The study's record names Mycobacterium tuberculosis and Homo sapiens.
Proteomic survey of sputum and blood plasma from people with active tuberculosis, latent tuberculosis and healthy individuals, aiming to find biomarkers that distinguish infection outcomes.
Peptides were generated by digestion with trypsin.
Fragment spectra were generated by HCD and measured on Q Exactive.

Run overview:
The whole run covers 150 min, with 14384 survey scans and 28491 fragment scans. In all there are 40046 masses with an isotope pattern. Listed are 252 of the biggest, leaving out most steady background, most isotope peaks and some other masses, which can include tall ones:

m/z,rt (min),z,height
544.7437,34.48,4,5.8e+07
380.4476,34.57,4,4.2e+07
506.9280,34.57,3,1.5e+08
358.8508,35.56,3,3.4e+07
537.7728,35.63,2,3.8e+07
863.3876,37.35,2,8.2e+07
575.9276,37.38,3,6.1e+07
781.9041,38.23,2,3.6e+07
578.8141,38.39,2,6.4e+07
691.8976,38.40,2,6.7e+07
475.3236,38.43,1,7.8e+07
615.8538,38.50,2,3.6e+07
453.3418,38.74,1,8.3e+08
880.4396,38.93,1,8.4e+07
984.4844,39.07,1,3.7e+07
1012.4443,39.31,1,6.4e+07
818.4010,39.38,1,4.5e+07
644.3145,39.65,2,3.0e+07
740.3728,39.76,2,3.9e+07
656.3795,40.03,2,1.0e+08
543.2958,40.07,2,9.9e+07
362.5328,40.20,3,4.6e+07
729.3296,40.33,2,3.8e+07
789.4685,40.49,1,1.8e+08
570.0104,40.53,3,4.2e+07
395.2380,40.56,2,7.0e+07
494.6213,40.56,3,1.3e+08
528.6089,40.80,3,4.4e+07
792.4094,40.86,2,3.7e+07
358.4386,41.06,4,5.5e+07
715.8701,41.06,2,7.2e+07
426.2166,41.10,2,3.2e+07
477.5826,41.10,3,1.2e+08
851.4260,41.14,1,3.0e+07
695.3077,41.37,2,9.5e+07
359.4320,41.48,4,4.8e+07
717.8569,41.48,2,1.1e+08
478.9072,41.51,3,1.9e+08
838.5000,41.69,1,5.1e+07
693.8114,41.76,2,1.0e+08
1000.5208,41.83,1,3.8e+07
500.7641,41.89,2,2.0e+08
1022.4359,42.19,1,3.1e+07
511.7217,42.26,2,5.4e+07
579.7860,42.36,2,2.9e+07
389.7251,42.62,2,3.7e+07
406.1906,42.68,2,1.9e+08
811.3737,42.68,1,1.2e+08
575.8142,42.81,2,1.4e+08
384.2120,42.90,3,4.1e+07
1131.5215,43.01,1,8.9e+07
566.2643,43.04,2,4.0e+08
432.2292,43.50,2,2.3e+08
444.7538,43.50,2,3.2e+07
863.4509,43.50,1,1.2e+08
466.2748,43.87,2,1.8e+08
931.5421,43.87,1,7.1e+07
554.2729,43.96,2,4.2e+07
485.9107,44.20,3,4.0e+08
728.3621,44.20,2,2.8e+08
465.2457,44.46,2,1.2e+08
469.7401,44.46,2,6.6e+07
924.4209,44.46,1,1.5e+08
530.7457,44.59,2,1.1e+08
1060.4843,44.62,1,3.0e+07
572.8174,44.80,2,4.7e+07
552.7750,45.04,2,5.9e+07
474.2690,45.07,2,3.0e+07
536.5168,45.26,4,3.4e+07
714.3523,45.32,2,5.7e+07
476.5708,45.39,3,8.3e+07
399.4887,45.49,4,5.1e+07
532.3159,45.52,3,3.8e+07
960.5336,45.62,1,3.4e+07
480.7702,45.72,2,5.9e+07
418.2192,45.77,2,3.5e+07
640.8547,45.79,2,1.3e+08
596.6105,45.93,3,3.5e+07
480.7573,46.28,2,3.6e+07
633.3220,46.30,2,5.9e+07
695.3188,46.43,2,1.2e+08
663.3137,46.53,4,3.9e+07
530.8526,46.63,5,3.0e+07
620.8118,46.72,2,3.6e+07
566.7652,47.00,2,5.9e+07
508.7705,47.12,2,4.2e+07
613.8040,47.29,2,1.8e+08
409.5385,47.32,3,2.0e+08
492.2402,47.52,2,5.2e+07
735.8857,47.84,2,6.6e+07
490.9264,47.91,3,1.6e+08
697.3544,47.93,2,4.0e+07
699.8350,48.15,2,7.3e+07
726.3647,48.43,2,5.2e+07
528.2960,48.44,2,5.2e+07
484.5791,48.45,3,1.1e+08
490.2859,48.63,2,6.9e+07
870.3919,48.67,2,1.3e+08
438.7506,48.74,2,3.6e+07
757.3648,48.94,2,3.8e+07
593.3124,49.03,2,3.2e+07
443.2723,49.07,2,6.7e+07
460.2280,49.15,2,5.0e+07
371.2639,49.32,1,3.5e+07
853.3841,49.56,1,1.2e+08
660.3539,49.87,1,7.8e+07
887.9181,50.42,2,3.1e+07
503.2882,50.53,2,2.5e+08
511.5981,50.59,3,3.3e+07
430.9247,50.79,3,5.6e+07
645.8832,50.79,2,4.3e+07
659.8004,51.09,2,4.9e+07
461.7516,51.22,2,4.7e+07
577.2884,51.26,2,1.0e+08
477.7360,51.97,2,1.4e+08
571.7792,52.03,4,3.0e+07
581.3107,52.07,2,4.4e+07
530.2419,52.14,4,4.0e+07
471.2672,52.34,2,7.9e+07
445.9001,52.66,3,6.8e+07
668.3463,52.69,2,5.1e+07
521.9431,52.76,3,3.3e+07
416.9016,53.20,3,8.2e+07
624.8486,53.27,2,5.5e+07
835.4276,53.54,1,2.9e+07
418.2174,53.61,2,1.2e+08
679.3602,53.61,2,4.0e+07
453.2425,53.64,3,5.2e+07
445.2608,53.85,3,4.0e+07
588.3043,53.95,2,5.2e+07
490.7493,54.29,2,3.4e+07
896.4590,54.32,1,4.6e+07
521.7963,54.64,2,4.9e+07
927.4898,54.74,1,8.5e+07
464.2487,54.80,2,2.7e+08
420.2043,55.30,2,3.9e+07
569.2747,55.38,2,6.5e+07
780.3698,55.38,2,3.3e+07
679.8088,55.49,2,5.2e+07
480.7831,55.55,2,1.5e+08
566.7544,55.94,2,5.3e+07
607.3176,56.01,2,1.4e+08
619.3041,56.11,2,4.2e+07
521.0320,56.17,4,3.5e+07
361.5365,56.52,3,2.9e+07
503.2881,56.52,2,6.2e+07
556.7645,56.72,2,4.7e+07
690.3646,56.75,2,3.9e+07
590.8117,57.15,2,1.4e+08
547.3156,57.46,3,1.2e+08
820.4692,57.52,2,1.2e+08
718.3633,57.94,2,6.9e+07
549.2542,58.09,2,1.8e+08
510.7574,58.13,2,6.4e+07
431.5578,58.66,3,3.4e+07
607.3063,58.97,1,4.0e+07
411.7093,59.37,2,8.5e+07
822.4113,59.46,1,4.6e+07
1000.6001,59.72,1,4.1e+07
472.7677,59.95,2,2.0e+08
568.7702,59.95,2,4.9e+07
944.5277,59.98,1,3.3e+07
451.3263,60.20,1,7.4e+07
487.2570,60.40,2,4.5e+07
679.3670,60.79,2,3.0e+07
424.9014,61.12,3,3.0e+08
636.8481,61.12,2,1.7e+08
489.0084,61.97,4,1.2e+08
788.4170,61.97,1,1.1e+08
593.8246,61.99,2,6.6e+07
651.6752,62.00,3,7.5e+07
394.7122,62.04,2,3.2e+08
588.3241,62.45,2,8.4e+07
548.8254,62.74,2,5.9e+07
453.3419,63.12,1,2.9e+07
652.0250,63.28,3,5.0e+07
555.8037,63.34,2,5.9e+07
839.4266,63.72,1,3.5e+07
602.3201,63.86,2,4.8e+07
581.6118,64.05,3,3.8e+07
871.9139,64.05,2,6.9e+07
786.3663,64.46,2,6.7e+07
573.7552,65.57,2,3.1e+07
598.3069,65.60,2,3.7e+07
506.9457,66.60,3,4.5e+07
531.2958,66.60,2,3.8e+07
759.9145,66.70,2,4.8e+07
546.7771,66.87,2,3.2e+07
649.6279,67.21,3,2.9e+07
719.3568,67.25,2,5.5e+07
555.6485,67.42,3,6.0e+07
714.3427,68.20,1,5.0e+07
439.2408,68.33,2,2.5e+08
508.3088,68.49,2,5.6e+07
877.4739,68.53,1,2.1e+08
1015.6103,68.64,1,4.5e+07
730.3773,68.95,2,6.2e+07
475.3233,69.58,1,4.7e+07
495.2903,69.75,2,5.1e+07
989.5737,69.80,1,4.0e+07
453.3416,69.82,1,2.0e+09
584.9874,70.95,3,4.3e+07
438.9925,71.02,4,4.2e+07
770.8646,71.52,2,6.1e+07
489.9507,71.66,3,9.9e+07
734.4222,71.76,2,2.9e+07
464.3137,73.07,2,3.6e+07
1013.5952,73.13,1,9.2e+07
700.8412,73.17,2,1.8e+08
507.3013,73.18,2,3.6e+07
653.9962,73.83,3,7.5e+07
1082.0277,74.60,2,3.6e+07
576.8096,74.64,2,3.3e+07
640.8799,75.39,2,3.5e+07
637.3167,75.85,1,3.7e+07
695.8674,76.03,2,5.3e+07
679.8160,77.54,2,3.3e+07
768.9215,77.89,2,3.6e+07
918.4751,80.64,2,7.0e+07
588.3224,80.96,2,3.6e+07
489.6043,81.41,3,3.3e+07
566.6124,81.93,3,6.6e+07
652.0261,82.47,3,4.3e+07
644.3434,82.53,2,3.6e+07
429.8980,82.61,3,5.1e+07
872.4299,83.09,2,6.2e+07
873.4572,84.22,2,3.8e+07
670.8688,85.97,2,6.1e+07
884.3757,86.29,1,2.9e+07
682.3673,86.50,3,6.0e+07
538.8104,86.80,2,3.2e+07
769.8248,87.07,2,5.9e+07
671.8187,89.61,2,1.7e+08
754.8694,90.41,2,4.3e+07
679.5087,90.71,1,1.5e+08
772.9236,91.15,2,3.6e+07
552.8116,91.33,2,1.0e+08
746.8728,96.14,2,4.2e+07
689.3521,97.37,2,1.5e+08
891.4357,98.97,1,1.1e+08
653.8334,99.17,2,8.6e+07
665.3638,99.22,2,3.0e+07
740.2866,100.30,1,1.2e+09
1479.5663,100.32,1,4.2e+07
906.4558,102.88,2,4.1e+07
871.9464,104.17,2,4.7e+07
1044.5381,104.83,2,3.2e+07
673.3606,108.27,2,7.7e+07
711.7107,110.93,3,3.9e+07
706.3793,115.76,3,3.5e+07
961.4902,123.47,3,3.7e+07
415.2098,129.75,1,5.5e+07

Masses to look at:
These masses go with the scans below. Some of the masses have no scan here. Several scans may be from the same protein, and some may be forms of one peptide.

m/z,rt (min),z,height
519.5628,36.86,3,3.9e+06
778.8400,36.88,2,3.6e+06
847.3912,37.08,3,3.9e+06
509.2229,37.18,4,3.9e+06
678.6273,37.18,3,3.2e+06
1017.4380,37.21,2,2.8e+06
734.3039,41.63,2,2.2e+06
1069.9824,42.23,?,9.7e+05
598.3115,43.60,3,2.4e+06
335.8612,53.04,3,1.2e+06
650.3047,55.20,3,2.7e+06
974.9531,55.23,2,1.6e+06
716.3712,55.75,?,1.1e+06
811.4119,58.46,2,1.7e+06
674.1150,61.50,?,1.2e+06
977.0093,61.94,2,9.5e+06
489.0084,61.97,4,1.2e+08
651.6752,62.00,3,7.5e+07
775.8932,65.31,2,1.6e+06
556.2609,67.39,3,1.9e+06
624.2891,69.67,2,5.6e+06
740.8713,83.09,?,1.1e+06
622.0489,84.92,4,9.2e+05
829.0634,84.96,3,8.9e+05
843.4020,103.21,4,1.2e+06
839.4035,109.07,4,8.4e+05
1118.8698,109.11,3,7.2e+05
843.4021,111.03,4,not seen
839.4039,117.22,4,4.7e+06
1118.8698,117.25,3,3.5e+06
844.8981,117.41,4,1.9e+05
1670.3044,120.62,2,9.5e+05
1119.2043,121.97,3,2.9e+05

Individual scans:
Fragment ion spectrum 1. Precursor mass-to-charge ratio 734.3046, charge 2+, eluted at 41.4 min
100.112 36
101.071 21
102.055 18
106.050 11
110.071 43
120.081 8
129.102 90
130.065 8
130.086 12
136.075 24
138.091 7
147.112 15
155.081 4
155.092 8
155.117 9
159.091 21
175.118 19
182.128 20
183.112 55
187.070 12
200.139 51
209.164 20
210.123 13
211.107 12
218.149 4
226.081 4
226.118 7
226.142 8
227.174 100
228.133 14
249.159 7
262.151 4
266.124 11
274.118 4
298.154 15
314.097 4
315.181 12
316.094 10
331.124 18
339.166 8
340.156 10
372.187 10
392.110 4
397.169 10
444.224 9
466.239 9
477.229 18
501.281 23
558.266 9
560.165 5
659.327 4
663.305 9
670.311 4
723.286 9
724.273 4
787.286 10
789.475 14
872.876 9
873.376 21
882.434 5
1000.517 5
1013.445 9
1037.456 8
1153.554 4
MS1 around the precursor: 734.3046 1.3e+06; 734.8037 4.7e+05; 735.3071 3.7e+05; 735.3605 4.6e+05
Best match: QVEGM[Oxidation]EDWKQDS (prob. 80%)
Peak identities: 101.071 = a1, 102.055 = immonium E, 106.050 = y1, 159.091 = immonium W, 200.139 = a2, 210.123 = b2-H2O, 211.107 = b2-NH3, 228.133 = b2, 331.124 = y3-H2O, 339.166 = b3-H2O, 340.156 = b3-NH3, 372.187 = int. KQD, 392.110 = int. M[Oxidation]ED, 397.169 = b4-NH3, 477.229 = y4, 558.266 = int. DWKQ, 663.305 = y5, 787.286 = b7-H2O

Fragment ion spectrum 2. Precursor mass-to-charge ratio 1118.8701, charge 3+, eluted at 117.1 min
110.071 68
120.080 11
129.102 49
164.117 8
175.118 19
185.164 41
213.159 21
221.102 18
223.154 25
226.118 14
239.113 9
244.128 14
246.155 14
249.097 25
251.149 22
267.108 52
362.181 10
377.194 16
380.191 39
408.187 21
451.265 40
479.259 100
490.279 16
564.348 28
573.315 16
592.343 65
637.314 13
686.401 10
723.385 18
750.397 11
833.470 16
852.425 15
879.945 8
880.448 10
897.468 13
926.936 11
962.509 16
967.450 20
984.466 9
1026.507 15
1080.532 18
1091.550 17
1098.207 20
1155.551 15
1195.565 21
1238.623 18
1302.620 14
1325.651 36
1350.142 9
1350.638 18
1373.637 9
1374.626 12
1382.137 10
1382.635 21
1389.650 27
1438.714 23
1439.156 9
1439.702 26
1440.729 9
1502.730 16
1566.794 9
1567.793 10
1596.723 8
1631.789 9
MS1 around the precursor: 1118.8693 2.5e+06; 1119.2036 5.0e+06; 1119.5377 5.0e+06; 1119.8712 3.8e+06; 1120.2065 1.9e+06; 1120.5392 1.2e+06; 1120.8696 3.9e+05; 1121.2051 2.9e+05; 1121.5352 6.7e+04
Best match: VIEHIMEDLDTNADKQLSFEEFIM[Oxidation]LMAR (prob. 98%)
Peak identities: 110.071 = immonium H, 120.080 = immonium F, 175.118 = y1, 185.164 = a2, 213.159 = b2, 223.154 = int. HI-CO, 239.113 = int. EH-CO, 244.128 = int. DK, 246.155 = y2, 249.097 = int. EH-H2O, 251.149 = int. HI, 267.108 = int. EH, 362.181 = int. IEH-H2O, 377.194 = y3, 380.191 = int. IEH, 451.265 = a4, 479.259 = b4, 490.279 = y4, 564.348 = a5, 573.315 = y5-CH4SO, 592.343 = b5, 637.314 = y5, 686.401 = y6-CH4SO, 723.385 = b6, 750.397 = y6, 833.470 = y7-CH4SO, 852.425 = b7, 879.945 = y14 2+, 880.448 = y14 2+ isotope, 897.468 = y7, 926.936 = b16 2+, 962.509 = y8-CH4SO, 967.450 = b8, 1026.507 = y8, 1080.532 = b9, 1091.550 = y9-CH4SO, 1155.551 = y9, 1195.565 = b10, 1238.623 = y10-CH4SO, 1302.620 = y10, 1325.651 = y11-CH4SO, 1350.638 = b23-H2O 2+, 1382.137 = y23 2+, 1382.635 = y23 2+ isotope, 1389.650 = y11, 1502.730 = y12, 1566.794 = y13-CH4SO, 1567.793 = y13-CH4SO isotope, 1596.723 = b14

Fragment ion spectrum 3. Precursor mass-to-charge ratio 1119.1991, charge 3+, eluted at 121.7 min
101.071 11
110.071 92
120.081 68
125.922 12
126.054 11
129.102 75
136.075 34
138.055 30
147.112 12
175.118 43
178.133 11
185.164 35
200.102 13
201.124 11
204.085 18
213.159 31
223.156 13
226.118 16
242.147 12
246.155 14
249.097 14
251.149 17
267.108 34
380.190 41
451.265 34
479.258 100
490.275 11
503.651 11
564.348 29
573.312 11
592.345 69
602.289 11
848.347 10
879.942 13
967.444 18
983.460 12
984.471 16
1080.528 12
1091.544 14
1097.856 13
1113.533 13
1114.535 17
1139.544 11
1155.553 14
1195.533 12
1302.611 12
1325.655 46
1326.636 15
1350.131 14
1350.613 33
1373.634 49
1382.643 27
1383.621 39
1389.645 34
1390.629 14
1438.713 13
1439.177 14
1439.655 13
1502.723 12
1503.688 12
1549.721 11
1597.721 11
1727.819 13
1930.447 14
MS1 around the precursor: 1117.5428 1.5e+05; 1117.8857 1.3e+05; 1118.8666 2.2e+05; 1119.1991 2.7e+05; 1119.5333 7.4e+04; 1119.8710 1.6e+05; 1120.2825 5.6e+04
Relative to scan 2, the neutral mass is about 0.99 Da heavier. Shared peaks include that scan's y1, y2, y4, y9, y10, y11, y12 and y14 2+. Moved by the same mass, divided by the ion's charge: that scan's b14 to 1597.721, y23 2+ to 1382.643.
Best match: VIEHIMEDLDTN[Deamidated]ADKQLSFEEFIM[Oxidation]LMAR (prob. 75%)
Peak identities: 101.071 = immonium Q, 110.071 = immonium H, 120.081 = immonium F, 175.118 = y1, 185.164 = a2, 201.124 = int. LS, 213.159 = b2, 223.156 = int. HI-CO, 242.147 = int. QL, 246.155 = y2, 249.097 = int. EH-H2O, 251.149 = int. HI, 267.108 = int. EH, 380.190 = int. IEH, 451.265 = a4, 479.258 = b4, 490.275 = y4, 564.348 = a5, 573.312 = y5-CH4SO, 592.345 = b5, 879.942 = y14 2+, 967.444 = b8, 1080.528 = b9, 1091.544 = y9-CH4SO, 1097.856 = p-CH4SO 3+, 1113.533 = p-NH3 3+, 1155.553 = y9, 1302.611 = y10, 1325.655 = y11-CH4SO, 1373.634 = y23-H2O 2+, 1382.643 = y23 2+, 1389.645 = y11, 1439.177 = y24 2+, 1502.723 = y12, 1597.721 = b14

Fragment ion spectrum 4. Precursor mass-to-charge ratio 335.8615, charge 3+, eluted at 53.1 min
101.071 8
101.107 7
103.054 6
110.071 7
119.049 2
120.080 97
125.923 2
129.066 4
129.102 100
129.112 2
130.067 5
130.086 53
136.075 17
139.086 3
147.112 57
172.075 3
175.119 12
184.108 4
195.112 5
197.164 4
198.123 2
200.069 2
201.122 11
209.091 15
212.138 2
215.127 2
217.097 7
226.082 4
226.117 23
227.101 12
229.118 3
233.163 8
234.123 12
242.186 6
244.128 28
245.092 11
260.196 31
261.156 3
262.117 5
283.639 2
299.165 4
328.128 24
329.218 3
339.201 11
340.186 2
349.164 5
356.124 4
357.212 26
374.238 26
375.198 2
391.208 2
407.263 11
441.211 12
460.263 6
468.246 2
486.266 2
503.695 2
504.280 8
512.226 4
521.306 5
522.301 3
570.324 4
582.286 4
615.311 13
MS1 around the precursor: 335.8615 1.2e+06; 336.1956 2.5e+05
Best match: KDLQNFLK (prob. 99%)
Peak identities: 101.071 = immonium Q, 101.107 = a1, 120.080 = immonium F, 129.102 = y1-H2O, 130.086 = y1-NH3, 147.112 = y1, 201.122 = int. DL-CO, 226.117 = b2-H2O, 227.101 = b2-NH3, 229.118 = int. DL, 234.123 = int. NF-CO, 242.186 = y2-H2O, 244.128 = b2, 260.196 = y2, 261.156 = y4 2+, 262.117 = int. NF, 329.218 = a3, 339.201 = b3-H2O, 340.186 = b3-NH3, 357.212 = b3, 375.198 = int. NFL, 407.263 = y3, 468.246 = b4-NH3, 504.280 = y4-NH3, 521.306 = y4, 582.286 = b5-NH3

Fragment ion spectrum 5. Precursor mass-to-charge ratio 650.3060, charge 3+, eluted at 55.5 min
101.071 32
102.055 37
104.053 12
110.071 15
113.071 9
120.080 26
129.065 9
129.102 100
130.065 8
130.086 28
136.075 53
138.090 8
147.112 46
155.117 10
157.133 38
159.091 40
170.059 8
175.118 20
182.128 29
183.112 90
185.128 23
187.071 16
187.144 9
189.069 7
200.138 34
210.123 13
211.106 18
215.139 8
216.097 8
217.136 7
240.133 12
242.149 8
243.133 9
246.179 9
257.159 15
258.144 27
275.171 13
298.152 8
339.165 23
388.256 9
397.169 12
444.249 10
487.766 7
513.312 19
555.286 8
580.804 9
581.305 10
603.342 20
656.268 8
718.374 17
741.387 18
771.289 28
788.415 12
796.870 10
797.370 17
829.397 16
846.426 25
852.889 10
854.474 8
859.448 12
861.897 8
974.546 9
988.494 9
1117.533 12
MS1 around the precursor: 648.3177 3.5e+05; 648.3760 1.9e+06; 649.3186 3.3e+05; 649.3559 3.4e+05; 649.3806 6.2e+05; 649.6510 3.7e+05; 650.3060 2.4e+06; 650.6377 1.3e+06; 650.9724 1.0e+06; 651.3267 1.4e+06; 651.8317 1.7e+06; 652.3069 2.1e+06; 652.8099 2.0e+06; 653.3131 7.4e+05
Best match: QVEGMEDWKQDSQLQK (prob. 99%)
Peak identities: 101.071 = a1, 102.055 = immonium E, 104.053 = immonium M, 129.102 = y1-H2O, 130.086 = y1-NH3, 138.090 = y2 2+, 147.112 = y1, 159.091 = immonium W, 200.138 = a2, 210.123 = b2-H2O, 211.106 = b2-NH3, 257.159 = y2-H2O, 258.144 = y2-NH3, 275.171 = y2, 339.165 = b3-H2O, 388.256 = y3, 397.169 = b4-NH3, 487.766 = y8 2+, 580.804 = y9 2+, 581.305 = y9 2+ isotope, 603.342 = y5, 656.268 = b6-H2O, 718.374 = y6, 771.289 = b7-H2O, 796.870 = y13 2+, 797.370 = y13 2+ isotope, 829.397 = y7-NH3, 846.426 = y7, 852.889 = y14-NH3 2+, 974.546 = y8

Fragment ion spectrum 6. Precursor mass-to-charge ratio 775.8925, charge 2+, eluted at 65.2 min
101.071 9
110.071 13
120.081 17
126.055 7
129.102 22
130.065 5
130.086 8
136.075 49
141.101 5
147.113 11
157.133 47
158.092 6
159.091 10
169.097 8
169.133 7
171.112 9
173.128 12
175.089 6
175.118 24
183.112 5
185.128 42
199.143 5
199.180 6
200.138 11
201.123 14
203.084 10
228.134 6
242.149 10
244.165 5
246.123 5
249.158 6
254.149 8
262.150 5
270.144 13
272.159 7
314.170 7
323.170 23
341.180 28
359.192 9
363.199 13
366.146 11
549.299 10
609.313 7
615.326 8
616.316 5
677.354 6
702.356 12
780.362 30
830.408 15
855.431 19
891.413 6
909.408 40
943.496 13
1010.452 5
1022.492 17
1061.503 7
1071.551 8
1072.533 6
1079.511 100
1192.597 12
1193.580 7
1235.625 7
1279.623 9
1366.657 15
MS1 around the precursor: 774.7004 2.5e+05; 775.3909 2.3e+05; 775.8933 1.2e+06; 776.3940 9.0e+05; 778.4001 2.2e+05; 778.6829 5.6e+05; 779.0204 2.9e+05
Best match: AISSIGLECQSVTSR (prob. 99%)
Peak identities: 101.071 = immonium Q, 157.133 = a2, 158.092 = y1-NH3, 171.112 = int. IG, 173.128 = int. IS-CO, 175.118 = y1, 183.112 = int. IS-H2O, 185.128 = b2, 201.123 = int. IS, 244.165 = a3, 254.149 = b3-H2O, 262.150 = y2, 272.159 = b3, 341.180 = b4-H2O, 359.192 = b4, 363.199 = y3, 549.299 = y5, 677.354 = y6, 780.362 = y7, 909.408 = y8, 1022.492 = y9, 1061.503 = y10-H2O, 1079.511 = y10, 1192.597 = y11, 1279.623 = y12, 1366.657 = y13

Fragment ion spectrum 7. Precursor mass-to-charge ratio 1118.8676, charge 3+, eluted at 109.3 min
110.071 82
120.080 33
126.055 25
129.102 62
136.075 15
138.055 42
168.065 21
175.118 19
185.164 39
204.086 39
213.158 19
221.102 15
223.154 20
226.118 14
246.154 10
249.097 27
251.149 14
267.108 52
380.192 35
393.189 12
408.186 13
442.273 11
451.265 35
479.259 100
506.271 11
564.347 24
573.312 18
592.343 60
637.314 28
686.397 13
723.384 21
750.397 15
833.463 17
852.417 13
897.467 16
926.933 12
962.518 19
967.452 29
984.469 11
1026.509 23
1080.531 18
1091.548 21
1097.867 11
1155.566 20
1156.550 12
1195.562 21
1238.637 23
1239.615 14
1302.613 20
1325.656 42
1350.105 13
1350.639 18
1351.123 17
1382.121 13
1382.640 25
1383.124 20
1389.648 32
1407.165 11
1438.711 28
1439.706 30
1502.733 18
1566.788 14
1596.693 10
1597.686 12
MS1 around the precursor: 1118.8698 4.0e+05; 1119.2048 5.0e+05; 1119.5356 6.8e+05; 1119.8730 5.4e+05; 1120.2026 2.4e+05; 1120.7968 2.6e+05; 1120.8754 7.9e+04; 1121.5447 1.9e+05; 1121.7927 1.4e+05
The same precursor as scan 2, but 8 min earlier. A modification may sit on another residue here, which would move the fragments between the two sites. Recurring here: that scan's y6, y7, y8, y9, y10, y11, y12 and y23 2+.
Best match: VIEHIMEDLDTNADKQLSFEEFIMLM[Oxidation]AR (prob. 99%)
Peak identities: 110.071 = immonium H, 120.080 = immonium F, 175.118 = y1, 185.164 = a2, 213.158 = b2, 223.154 = int. HI-CO, 246.154 = y2, 249.097 = int. EH-H2O, 251.149 = int. HI, 267.108 = int. EH, 380.192 = int. IEH, 393.189 = y3, 442.273 = y4-CH4SO, 451.265 = a4, 479.259 = b4, 506.271 = y4, 564.347 = a5, 573.312 = y5-CH4SO, 592.343 = b5, 637.314 = y5, 686.397 = y6-CH4SO, 723.384 = b6, 750.397 = y6, 833.463 = y7-CH4SO, 852.417 = b7, 897.467 = y7, 926.933 = b16 2+, 967.452 = b8, 1026.509 = y8, 1080.531 = b9, 1091.548 = y9-CH4SO, 1155.566 = y9, 1156.550 = b20-NH3 2+, 1195.562 = b10, 1302.613 = y10, 1325.656 = y11-CH4SO, 1350.639 = b23-H2O 2+, 1351.123 = b23-NH3 2+, 1382.121 = y23 2+, 1389.648 = y11, 1502.733 = y12, 1566.788 = y13-CH4SO, 1596.693 = b14, 1597.686 = b14 isotope

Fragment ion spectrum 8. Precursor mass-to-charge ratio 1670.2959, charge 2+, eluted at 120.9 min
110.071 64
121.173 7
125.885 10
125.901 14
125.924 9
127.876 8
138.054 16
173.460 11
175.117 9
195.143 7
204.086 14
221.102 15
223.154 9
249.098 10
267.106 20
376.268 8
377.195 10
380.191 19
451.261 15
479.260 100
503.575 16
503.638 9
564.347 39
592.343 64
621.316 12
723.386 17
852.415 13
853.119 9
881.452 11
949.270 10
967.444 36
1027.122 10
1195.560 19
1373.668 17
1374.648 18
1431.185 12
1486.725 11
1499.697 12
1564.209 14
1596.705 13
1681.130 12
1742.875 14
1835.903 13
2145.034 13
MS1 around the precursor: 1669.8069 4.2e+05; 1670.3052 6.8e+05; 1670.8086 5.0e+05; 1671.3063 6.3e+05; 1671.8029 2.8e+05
Compared with scan 7, the neutral mass is about 15.00 Da lighter. The peaks in common include that scan's b4, b5, b6, b7, b8, b10, b14 and y1. Shifted by that mass, divided by the ion's charge: that scan's y23 2+ to 1374.648.
Best match: VIEHIMEDLDTNADKQ[Deamidated]LSFEEFIMLMAR (prob. 55%) / VIEHIMEDLDTN[Deamidated]ADKQLSFEEFIMLMAR (prob. 35%)
Peak identities, assuming the first: 110.071 = immonium H, 175.117 = y1, 249.098 = int. EH-H2O, 267.106 = int. EH, 377.195 = y3, 380.191 = int. IEH, 451.261 = a4, 479.260 = b4, 564.347 = a5, 592.343 = b5, 621.316 = y5, 723.386 = b6, 852.415 = b7, 881.452 = y7, 967.444 = b8, 1195.560 = b10, 1373.668 = y11, 1374.648 = y23 2+, 1431.185 = y24 2+, 1486.725 = y12, 1499.697 = y25 2+, 1564.209 = y26 2+, 1596.705 = b14, 2145.034 = y18

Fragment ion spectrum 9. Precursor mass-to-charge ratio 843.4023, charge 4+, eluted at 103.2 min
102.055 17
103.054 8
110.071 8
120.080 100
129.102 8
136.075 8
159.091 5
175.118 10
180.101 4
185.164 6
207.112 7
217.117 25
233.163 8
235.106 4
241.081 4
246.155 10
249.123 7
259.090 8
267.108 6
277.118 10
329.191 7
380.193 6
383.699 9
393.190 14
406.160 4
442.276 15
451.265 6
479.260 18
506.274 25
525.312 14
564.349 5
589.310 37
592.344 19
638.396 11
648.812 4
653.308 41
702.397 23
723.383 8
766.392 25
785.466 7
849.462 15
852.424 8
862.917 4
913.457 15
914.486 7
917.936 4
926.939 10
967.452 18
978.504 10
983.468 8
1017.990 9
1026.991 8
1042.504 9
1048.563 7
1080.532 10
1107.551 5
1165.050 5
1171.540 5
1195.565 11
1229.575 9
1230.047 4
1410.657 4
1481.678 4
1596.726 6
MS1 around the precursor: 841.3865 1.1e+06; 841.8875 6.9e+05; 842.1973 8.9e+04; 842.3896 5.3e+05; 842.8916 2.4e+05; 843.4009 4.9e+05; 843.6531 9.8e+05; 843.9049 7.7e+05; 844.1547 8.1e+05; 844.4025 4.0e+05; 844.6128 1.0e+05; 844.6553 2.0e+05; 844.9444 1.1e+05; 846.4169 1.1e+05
Against scan 2, this peptide measures about 15.99 Da heavier. The peaks in common include scan 2's b7, b8, b9, b10, b14, b16 2+, y1 and y2. Moved by the same mass: scan 2's y3 to 393.190, y4 to 506.274, y5 to 653.308, y6 to 766.392, y7 to 913.457.
Best match: VIEHIMEDLDTNADKQLSFEEFIM[Oxidation]LM[Oxidation]AR (prob. 99%)
Peak identities: 102.055 = immonium E, 110.071 = immonium H, 120.080 = immonium F, 175.118 = y1, 185.164 = a2, 207.112 = int. SF-CO, 235.106 = int. SF, 241.081 = int. EE-H2O, 246.155 = y2, 249.123 = int. FE-CO, 259.090 = int. EE, 267.108 = int. EH, 277.118 = int. FE, 329.191 = y3-CH4SO, 380.193 = int. IEH, 383.699 = y6 2+, 393.190 = y3, 406.160 = int. FEE, 442.276 = y4-CH4SO, 451.265 = a4, 479.260 = b4, 506.274 = y4, 564.349 = a5, 589.310 = y5-CH4SO, 592.344 = b5, 648.812 = b11 2+, 653.308 = y5, 702.397 = y6-CH4SO, 723.383 = b6, 766.392 = y6, 849.462 = y7-CH4SO, 852.424 = b7, 862.917 = b15 2+, 913.457 = y7, 917.936 = b16-H2O 2+, 926.939 = b16 2+, 967.452 = b8, 978.504 = y8-CH4SO, 1017.990 = b18-H2O 2+, 1026.991 = b18 2+, 1042.504 = y8, 1080.532 = b9, 1107.551 = y9-CH4SO, 1165.050 = b20 2+, 1171.540 = y9, 1195.565 = b10, 1229.575 = b21 2+, 1410.657 = b12, 1481.678 = b13, 1596.726 = b14

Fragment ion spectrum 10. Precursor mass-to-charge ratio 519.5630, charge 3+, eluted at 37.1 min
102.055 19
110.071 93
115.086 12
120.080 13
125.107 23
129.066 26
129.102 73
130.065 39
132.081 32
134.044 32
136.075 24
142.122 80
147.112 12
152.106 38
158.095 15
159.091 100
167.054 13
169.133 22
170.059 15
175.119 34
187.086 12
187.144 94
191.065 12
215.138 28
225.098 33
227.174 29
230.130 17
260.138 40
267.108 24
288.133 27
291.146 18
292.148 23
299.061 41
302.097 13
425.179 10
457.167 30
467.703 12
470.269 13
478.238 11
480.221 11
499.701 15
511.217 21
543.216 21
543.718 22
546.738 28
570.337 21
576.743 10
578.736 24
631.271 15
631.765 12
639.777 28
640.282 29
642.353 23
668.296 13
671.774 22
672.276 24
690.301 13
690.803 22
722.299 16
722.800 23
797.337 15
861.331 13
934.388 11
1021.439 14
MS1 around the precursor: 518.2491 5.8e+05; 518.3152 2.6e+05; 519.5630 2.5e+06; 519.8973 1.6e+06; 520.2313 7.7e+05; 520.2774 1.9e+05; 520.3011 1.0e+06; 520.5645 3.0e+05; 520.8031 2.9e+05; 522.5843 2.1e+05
Best match: LTWASHEKM[Oxidation]HEGD (prob. 99%)
Peak identities: 102.055 = immonium E, 110.071 = immonium H, 134.044 = y1, 159.091 = immonium W, 187.144 = a2, 191.065 = y2, 215.138 = b2, 302.097 = y3-H2O, 425.179 = int. ASHE, 457.167 = y4, 467.703 = y8-CH4SO 2+, 499.701 = y8 2+, 511.217 = y9-CH4SO 2+, 543.216 = y9 2+, 543.718 = y9 2+ isotope, 546.738 = y10-CH4SO 2+, 578.736 = y10 2+, 639.777 = y11-CH4SO 2+, 640.282 = y11-CH4SO 2+ isotope, 668.296 = y6-CH4SO, 671.774 = y11 2+, 672.276 = y11 2+ isotope, 690.301 = y12-CH4SO 2+, 690.803 = y12-CH4SO 2+ isotope, 722.299 = y12 2+, 722.800 = y12 2+ isotope, 797.337 = y7-CH4SO, 861.331 = y7

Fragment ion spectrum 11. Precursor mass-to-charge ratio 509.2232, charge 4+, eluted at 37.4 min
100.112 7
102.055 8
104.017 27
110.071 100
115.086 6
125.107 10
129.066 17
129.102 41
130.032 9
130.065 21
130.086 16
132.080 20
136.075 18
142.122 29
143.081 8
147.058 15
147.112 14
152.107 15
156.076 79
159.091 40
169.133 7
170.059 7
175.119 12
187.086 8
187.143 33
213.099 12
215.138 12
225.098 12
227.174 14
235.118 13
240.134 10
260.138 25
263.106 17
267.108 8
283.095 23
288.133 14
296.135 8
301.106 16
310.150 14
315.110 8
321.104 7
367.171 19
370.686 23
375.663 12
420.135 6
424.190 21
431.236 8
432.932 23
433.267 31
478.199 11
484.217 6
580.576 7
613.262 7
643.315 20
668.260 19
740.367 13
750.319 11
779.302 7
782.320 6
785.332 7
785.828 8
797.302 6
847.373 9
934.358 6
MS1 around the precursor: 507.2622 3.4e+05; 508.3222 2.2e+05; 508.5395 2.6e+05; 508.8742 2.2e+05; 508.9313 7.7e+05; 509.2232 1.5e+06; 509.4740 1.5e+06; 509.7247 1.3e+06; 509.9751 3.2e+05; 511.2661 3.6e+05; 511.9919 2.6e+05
Relative to scan 10, this peptide measures about 477.20 Da heavier. The peaks in common include that scan's b2. Moved by the same mass: that scan's y2 to 668.260 (y7 here), y4 to 934.358 (y9 here).
Best match: LTWASHEKM[Oxidation]HEGDEGPGH (prob. 90%)
Peak identities: 102.055 = immonium E, 110.071 = immonium H, 156.076 = y1, 159.091 = immonium W, 187.143 = a2, 213.099 = y2, 215.138 = b2, 296.135 = int. ASH, 310.150 = y3, 367.171 = y4, 478.199 = y5-H2O, 668.260 = y7, 797.302 = y8, 934.358 = y9

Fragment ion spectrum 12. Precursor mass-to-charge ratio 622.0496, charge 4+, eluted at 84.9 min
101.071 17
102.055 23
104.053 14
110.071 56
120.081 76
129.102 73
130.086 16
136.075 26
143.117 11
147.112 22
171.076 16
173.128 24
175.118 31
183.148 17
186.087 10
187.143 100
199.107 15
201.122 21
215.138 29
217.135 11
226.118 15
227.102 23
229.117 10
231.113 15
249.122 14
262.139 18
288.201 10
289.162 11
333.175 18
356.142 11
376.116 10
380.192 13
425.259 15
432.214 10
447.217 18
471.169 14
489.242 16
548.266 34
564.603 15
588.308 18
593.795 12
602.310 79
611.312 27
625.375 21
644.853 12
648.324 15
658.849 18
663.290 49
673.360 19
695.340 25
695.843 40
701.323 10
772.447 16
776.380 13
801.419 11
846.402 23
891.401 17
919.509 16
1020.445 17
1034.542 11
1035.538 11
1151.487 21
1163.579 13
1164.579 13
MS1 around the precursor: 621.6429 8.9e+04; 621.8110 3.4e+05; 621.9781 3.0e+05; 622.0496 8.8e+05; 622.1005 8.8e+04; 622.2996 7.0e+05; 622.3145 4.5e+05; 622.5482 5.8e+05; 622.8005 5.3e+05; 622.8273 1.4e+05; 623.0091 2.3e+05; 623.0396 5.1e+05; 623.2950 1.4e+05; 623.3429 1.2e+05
Best match: ENKNEKVIEHIMEDLDTNADK (prob. 99%)
Peak identities: 102.055 = a1, 104.053 = immonium M, 110.071 = immonium H, 129.102 = y1-H2O, 130.086 = y1-NH3, 147.112 = y1, 262.139 = y2, 333.175 = y3, 376.116 = int. MED, 380.192 = int. IEH, 447.217 = y4, 548.266 = y5, 602.310 = b10-H2O 2+, 611.312 = b10 2+, 658.849 = b11-H2O 2+, 663.290 = y6, 701.323 = y12 2+, 776.380 = y7, 846.402 = b14-H2O 2+, 891.401 = y8, 1020.445 = y9, 1151.487 = y10

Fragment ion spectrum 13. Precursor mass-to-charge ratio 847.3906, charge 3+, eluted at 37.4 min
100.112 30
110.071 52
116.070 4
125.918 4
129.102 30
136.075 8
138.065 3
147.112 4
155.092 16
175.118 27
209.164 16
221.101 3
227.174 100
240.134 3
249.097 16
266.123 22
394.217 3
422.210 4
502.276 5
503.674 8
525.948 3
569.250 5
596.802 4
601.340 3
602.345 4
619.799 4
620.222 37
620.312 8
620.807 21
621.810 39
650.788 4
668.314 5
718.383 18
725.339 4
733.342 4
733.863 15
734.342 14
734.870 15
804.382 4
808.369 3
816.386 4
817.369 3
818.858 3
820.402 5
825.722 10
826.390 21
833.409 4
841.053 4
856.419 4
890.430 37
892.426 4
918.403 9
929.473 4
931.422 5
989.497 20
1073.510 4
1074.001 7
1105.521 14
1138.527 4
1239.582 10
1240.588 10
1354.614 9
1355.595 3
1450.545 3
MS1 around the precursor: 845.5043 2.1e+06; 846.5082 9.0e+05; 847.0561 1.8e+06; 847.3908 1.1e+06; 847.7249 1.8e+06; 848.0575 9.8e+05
Best match: HQGVM[Oxidation]VGMGQKDCYVGDEAQSKR at M+1 (prob. 90%)
Peak identities: 110.071 = immonium H, 136.075 = immonium Y, 175.118 = y1, 249.097 = b2-NH3, 266.123 = b2, 394.217 = a4, 422.210 = b4, 569.250 = b5, 668.314 = b6, 718.383 = y6, 725.339 = b7, 816.386 = y7-NH3, 825.722 = p-CH4SO 3+, 833.409 = y7, 841.053 = p-H2O 3+, 890.430 = y8, 989.497 = y9

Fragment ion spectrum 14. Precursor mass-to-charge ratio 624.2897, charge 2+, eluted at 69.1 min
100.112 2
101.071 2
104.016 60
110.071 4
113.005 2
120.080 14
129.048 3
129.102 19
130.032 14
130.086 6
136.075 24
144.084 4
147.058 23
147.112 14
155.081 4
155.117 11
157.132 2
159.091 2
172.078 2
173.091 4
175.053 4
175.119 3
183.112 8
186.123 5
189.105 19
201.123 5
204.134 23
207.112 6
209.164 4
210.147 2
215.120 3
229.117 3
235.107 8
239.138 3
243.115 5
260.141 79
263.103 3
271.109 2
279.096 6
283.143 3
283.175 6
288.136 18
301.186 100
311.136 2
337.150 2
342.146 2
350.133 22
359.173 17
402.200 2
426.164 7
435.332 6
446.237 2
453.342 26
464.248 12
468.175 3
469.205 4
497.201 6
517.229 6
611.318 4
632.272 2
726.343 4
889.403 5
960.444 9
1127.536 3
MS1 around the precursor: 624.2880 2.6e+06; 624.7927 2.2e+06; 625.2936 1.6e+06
Best match: C[Propionamide]LAYDFYPGK (prob. 75%)
Peak identities: 120.080 = immonium F, 129.102 = y1-H2O, 130.086 = y1-NH3, 136.075 = immonium Y, 147.058 = a1, 147.112 = y1, 155.081 = int. PG, 186.123 = y2-H2O, 204.134 = y2, 207.112 = int. AY-CO, 235.107 = int. AY, 260.141 = a2, 263.103 = int. DF, 279.096 = int. YD, 283.143 = int. FY-CO, 283.175 = y3-H2O, 288.136 = b2, 301.186 = y3, 311.136 = int. FY, 350.133 = int. AYD, 359.173 = b3, 426.164 = int. YDF, 446.237 = y4-H2O, 464.248 = y4, 497.201 = int. AYDF, 611.318 = y5, 726.343 = y6, 889.403 = y7, 960.444 = y8

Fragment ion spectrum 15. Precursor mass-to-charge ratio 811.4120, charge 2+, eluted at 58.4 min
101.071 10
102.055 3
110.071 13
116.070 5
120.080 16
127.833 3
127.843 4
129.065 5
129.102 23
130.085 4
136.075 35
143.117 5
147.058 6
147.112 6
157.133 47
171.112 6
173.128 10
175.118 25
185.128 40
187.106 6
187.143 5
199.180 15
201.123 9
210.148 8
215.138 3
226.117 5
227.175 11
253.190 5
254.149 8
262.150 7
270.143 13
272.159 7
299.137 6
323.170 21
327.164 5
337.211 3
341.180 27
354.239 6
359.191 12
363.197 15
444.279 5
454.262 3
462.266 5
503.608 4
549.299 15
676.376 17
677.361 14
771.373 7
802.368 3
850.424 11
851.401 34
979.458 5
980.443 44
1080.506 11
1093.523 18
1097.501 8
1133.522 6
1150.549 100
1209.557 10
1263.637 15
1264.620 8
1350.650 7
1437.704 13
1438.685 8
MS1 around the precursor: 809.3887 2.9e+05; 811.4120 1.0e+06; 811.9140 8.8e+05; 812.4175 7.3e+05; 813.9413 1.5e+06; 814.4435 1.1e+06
Compared with scan 6, the neutral mass is about 71.04 Da heavier. Shared peaks include that scan's b2, b3, b4, y1, y2, y3, y5 and y6. Shifted by that mass: that scan's y7 to 851.401, y8 to 980.443, y9 to 1093.523, y10 to 1150.549, y11 to 1263.637.
Best match: AISSIGLEC[Propionamide]QSVTSR (prob. 90%)
Peak identities: 101.071 = immonium Q, 102.055 = immonium E, 143.117 = int. IG-CO, 157.133 = a2, 171.112 = int. IG, 173.128 = int. IS-CO, 175.118 = y1, 185.128 = b2, 187.106 = int. SV, 201.123 = int. IS, 254.149 = b3-H2O, 262.150 = y2, 272.159 = b3, 341.180 = b4-H2O, 359.191 = b4, 363.197 = y3, 454.262 = b5-H2O, 462.266 = y4, 549.299 = y5, 677.361 = y6, 851.401 = y7, 980.443 = y8, 1093.523 = y9, 1133.522 = y10-NH3, 1150.549 = y10, 1263.637 = y11, 1437.704 = y13

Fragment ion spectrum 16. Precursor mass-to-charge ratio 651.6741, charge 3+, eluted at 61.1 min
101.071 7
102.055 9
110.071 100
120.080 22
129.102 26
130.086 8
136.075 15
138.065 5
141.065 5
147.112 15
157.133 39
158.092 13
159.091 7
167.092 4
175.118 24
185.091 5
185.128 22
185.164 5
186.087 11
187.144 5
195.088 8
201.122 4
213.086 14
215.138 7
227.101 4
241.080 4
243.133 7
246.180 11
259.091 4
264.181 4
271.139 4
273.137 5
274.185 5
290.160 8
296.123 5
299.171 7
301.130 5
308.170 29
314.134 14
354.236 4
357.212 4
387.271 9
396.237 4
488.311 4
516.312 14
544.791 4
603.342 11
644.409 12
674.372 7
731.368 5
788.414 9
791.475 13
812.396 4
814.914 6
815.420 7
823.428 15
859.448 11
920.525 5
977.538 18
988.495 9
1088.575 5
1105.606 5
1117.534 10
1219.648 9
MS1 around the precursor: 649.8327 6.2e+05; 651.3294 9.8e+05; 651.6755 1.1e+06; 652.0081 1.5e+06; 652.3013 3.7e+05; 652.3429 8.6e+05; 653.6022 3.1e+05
Best match: LGHPDTLNQGEFKELVR (prob. 99%)
Peak identities: 101.071 = immonium Q, 102.055 = immonium E, 110.071 = immonium H, 120.080 = immonium F, 158.092 = y1-NH3, 167.092 = int. GH-CO, 175.118 = y1, 185.091 = int. PD-CO, 186.087 = int. QG, 187.144 = int. TL-CO, 195.088 = int. GH, 213.086 = int. PD, 215.138 = int. TL, 243.133 = int. EL, 274.185 = y2, 290.160 = b3-H2O, 296.123 = int. PDT-H2O, 308.170 = b3, 314.134 = int. PDT, 387.271 = y3, 396.237 = y6 2+, 516.312 = y4, 544.791 = y9-NH3 2+, 644.409 = y5, 791.475 = y6, 814.914 = y14-NH3 2+, 815.420 = y14-NH3 2+ isotope, 823.428 = y14 2+, 920.525 = y7, 977.538 = y8, 1088.575 = y9-NH3, 1105.606 = y9, 1219.648 = y10

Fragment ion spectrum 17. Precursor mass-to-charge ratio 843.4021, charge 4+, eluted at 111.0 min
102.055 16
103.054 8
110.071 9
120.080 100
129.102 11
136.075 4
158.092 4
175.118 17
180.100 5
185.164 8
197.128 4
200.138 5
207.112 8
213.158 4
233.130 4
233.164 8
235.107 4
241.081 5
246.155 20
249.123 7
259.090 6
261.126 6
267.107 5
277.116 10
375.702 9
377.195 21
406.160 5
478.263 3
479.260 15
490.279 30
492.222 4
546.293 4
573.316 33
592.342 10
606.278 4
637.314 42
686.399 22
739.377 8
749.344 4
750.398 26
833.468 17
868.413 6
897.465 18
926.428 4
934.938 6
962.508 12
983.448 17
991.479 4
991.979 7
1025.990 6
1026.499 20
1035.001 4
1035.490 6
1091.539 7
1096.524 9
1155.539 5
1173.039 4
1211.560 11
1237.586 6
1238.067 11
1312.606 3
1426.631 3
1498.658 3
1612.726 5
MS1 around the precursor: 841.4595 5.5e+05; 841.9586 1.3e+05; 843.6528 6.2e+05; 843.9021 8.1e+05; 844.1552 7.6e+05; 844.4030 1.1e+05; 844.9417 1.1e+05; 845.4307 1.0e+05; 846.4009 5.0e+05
Same precursor as scan 9, but 8 min later. A modification may sit on another residue here, which would move the fragments between the two sites. The peaks in common include scan 9's b4, b5, y1 and y2.
Best match: VIEHIM[Oxidation]EDLDTNADKQLSFEEFIM[Oxidation]LMAR (prob. 99%)
Peak identities: 102.055 = immonium E, 110.071 = immonium H, 120.080 = immonium F, 158.092 = y1-NH3, 175.118 = y1, 185.164 = a2, 207.112 = int. SF-CO, 213.158 = b2, 233.130 = int. IM[Oxidation]-CO, 235.107 = int. SF, 241.081 = int. EE-H2O, 246.155 = y2, 249.123 = int. FE-CO, 259.090 = int. EE, 261.126 = int. IM[Oxidation], 267.107 = int. EH, 277.116 = int. FE, 375.702 = y6 2+, 377.195 = y3, 406.160 = int. FEE, 479.260 = b4, 490.279 = y4, 492.222 = b8 2+, 573.316 = y5-CH4SO, 592.342 = b5, 606.278 = b10 2+, 637.314 = y5, 686.399 = y6-CH4SO, 739.377 = b6, 749.344 = b13 2+, 750.398 = y6, 833.468 = y7-CH4SO, 868.413 = b7, 897.465 = y7, 926.428 = b16-NH3 2+, 934.938 = b16 2+, 962.508 = y8-CH4SO, 983.448 = b8, 991.479 = b17 2+, 991.979 = b17 2+ isotope, 1025.990 = b18-H2O 2+, 1026.499 = y8, 1035.001 = b18 2+, 1096.524 = b9, 1155.539 = y9, 1173.039 = b20 2+, 1211.560 = b10, 1237.586 = b21 2+, 1312.606 = b11, 1426.631 = b12, 1612.726 = b14

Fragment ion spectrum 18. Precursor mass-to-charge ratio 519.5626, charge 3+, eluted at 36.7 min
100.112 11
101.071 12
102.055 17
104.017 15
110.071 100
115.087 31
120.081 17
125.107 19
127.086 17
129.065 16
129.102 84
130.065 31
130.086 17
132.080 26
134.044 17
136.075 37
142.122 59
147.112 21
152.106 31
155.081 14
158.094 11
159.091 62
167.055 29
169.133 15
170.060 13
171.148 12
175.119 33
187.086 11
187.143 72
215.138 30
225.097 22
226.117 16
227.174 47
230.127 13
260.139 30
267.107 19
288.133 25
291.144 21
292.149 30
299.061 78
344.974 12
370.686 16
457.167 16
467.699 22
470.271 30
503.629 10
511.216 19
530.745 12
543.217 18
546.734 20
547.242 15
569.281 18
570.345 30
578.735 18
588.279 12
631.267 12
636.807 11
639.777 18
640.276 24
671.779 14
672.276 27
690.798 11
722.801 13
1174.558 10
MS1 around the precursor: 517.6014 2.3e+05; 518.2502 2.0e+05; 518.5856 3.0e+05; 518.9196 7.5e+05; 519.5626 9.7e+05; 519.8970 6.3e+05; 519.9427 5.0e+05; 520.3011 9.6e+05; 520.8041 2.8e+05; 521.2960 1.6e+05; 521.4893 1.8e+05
Same precursor as scan 10 and at about the same time. Shared peaks include scan 10's b2, y1, y4, y9 2+, y10 2+ and y11 2+.
Best match: LTWASHEKM[Oxidation]HEGD (prob. 55%)
Peak identities: 102.055 = immonium E, 110.071 = immonium H, 134.044 = y1, 159.091 = immonium W, 187.143 = a2, 215.138 = b2, 457.167 = y4, 511.216 = y9-CH4SO 2+, 543.217 = y9 2+, 546.734 = y10-CH4SO 2+, 578.735 = y10 2+, 639.777 = y11-CH4SO 2+, 640.276 = y11-CH4SO 2+ isotope, 671.779 = y11 2+

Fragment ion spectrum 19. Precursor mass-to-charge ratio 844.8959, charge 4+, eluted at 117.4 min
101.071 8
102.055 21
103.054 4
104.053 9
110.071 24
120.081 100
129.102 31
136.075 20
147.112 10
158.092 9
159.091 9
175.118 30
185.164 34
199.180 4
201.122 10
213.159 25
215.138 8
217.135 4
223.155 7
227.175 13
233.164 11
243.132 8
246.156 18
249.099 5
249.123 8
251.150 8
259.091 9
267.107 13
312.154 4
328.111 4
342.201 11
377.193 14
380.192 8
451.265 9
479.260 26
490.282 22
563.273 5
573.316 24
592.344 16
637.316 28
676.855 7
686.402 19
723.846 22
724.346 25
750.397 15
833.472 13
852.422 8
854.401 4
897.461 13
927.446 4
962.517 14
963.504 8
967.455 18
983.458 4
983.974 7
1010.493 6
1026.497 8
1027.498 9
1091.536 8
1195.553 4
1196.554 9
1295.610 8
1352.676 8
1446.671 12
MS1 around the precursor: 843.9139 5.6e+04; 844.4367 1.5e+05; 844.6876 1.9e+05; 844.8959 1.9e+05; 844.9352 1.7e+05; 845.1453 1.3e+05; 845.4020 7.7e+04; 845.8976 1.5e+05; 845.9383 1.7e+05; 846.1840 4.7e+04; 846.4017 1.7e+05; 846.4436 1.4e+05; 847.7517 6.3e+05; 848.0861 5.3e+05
Compared with scan 9, this peptide measures about 5.97 Da heavier. Shared peaks include scan 9's b4, b5, b7, b8, b10, y1 and y2.
Best match: VIEHIMEDLDTNADKQLSFEEFIM[Oxidation]LMAR with a sodium ion in place of a proton (+21.982 Da) (unlocalised) (prob. 90%)
Peak identities: 101.071 = immonium Q, 102.055 = immonium E, 104.053 = immonium M, 110.071 = immonium H, 120.081 = immonium F, 158.092 = y1-NH3, 175.118 = y1, 185.164 = a2, 201.122 = int. LS, 213.159 = b2, 215.138 = int. IE-CO, 223.155 = int. HI-CO, 243.132 = int. IE, 246.156 = y2, 249.099 = int. EH-H2O, 251.150 = int. HI, 267.107 = int. EH, 342.201 = b3, 377.193 = y3, 380.192 = int. IEH, 451.265 = a4, 479.260 = b4, 490.282 = y4, 573.316 = y5-CH4SO, 592.344 = b5, 637.316 = y5, 686.402 = y6-CH4SO, 750.397 = y6, 833.472 = y7-CH4SO, 852.422 = b7, 854.401 = b15-NH3 2+, 897.461 = y7, 967.455 = b8, 983.974 = y16 2+, 1026.497 = y8, 1027.498 = y8 isotope, 1195.553 = b10, 1196.554 = y20-H2O 2+

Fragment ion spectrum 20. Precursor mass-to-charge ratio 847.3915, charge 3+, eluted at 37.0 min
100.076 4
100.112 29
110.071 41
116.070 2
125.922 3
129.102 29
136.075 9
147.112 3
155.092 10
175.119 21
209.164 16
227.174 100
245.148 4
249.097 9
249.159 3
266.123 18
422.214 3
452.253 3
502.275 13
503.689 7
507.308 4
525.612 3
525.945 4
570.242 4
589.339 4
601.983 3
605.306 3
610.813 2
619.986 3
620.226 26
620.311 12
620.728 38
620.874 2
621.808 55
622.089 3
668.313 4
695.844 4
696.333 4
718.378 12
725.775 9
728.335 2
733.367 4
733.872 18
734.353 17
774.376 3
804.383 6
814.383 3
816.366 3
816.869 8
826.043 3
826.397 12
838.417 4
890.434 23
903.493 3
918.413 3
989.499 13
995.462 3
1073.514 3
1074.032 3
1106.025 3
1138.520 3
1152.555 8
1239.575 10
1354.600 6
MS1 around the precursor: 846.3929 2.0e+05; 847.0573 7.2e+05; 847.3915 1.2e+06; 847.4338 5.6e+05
Best match: HQGVM[Oxidation]VGMGQKDCYVGDEAQSKR at M+1 (prob. 85%)
Peak identities: 110.071 = immonium H, 136.075 = immonium Y, 175.119 = y1, 249.097 = b2-NH3, 266.123 = b2, 422.214 = b4, 589.339 = y5, 668.313 = b6, 718.378 = y6, 816.366 = b15-H2O 2+, 816.869 = b15-H2O 2+ isotope, 890.434 = y8, 989.499 = y9, 1152.555 = y10

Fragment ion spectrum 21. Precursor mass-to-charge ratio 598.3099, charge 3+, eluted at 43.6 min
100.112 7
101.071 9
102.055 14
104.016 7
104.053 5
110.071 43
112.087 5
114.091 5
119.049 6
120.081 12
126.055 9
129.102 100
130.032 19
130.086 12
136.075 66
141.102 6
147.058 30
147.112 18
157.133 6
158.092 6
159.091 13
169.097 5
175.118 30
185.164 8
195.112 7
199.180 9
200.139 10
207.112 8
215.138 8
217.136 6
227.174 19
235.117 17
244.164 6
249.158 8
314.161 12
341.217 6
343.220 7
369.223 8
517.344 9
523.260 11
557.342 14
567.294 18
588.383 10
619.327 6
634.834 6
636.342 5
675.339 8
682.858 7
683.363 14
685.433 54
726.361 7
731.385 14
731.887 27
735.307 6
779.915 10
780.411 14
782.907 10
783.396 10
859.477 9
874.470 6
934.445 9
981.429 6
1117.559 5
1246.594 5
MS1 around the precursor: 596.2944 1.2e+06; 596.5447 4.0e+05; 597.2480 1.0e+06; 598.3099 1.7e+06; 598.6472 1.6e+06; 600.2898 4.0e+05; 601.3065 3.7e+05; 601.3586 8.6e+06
Best match: AKAYLEEEC[Propionamide]PATLRK (prob. 90%)
Peak identities: 102.055 = immonium E, 112.087 = immonium R-NH3, 129.102 = y1-H2O, 130.086 = y1-NH3, 136.075 = immonium Y, 147.112 = y1, 200.139 = b2, 343.220 = y6 2+, 517.344 = y4, 588.383 = y5, 685.433 = y6, 859.477 = y7, 934.445 = b8, 1117.559 = y9, 1246.594 = y10

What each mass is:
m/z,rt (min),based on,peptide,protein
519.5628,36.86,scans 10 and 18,LTWASHEKM[Oxidation]HEGD,S100A9
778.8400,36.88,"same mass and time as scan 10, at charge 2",LTWASHEKM[Oxidation]HEGD,S100A9
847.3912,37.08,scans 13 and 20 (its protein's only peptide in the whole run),HQGVM[Oxidation]VGMGQKDCYVGDEAQSKR at M+1,ACTBL2 (rests on one peptide)
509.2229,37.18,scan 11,LTWASHEKM[Oxidation]HEGDEGPGH,S100A9
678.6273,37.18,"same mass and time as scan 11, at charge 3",LTWASHEKM[Oxidation]HEGDEGPGH,S100A9
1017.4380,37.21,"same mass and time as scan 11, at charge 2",LTWASHEKM[Oxidation]HEGDEGPGH,S100A9
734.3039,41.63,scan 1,QVEGM[Oxidation]EDWKQDS (uncertain),"AZGP1, if the peptide is right"
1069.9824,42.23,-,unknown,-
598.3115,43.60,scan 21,AKAYLEEEC[Propionamide]PATLRK,AZGP1
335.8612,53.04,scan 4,KDLQNFLK,S100A9
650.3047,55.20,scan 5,QVEGMEDWKQDSQLQK,AZGP1
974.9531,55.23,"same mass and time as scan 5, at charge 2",QVEGMEDWKQDSQLQK,AZGP1
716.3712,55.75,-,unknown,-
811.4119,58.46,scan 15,AISSIGLEC[Propionamide]QSVTSR,RETN
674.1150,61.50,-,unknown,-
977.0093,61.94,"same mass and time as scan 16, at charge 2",LGHPDTLNQGEFKELVR,S100A9
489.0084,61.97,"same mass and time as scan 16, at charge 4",LGHPDTLNQGEFKELVR,S100A9
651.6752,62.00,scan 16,LGHPDTLNQGEFKELVR,S100A9
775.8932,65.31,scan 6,AISSIGLECQSVTSR,RETN
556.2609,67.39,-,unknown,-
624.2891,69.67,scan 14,C[Propionamide]LAYDFYPGK (uncertain),"AZGP1, if the peptide is right"
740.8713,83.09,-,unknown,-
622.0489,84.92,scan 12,ENKNEKVIEHIMEDLDTNADK,S100A9
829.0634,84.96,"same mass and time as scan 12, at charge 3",ENKNEKVIEHIMEDLDTNADK,S100A9
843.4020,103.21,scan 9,VIEHIMEDLDTNADKQLSFEEFIM[Oxidation]LM[Oxidation]AR,S100A9
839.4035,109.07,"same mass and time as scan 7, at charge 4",VIEHIMEDLDTNADKQLSFEEFIMLM[Oxidation]AR,S100A9
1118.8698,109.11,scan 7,VIEHIMEDLDTNADKQLSFEEFIMLM[Oxidation]AR,S100A9
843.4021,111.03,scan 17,VIEHIM[Oxidation]EDLDTNADKQLSFEEFIM[Oxidation]LMAR,S100A9
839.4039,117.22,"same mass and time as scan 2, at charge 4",VIEHIMEDLDTNADKQLSFEEFIM[Oxidation]LMAR,S100A9
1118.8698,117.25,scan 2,VIEHIMEDLDTNADKQLSFEEFIM[Oxidation]LMAR,S100A9
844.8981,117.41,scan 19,VIEHIMEDLDTNADKQLSFEEFIM[Oxidation]LMAR + a sodium ion in place of a proton (+21.982 Da) (site open),S100A9
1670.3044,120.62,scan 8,VIEHIMEDLDTNADKQ[Deamidated]LSFEEFIMLMAR (site uncertain),S100A9
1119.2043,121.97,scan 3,VIEHIMEDLDTN[Deamidated]ADKQLSFEEFIM[Oxidation]LMAR (uncertain),"S100A9, if the peptide is right"

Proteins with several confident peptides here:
- Scans 2, 4, 7, 8, 9, 10, 11, 12, 16, 17 and 19: 6 peptides of Protein S100-A9 (S100A9, P06702). These scans cover residues 26-50 and 52-103 of its 114 residues. Scans 3 and 18 may belong here too.
- Scans 5 and 21: 2 peptides of Zinc-alpha-2-glycoprotein (AZGP1, P25311). These scans cover residues 76-91 and 178-192 of its 298 residues. Scans 1 and 14 may belong here too.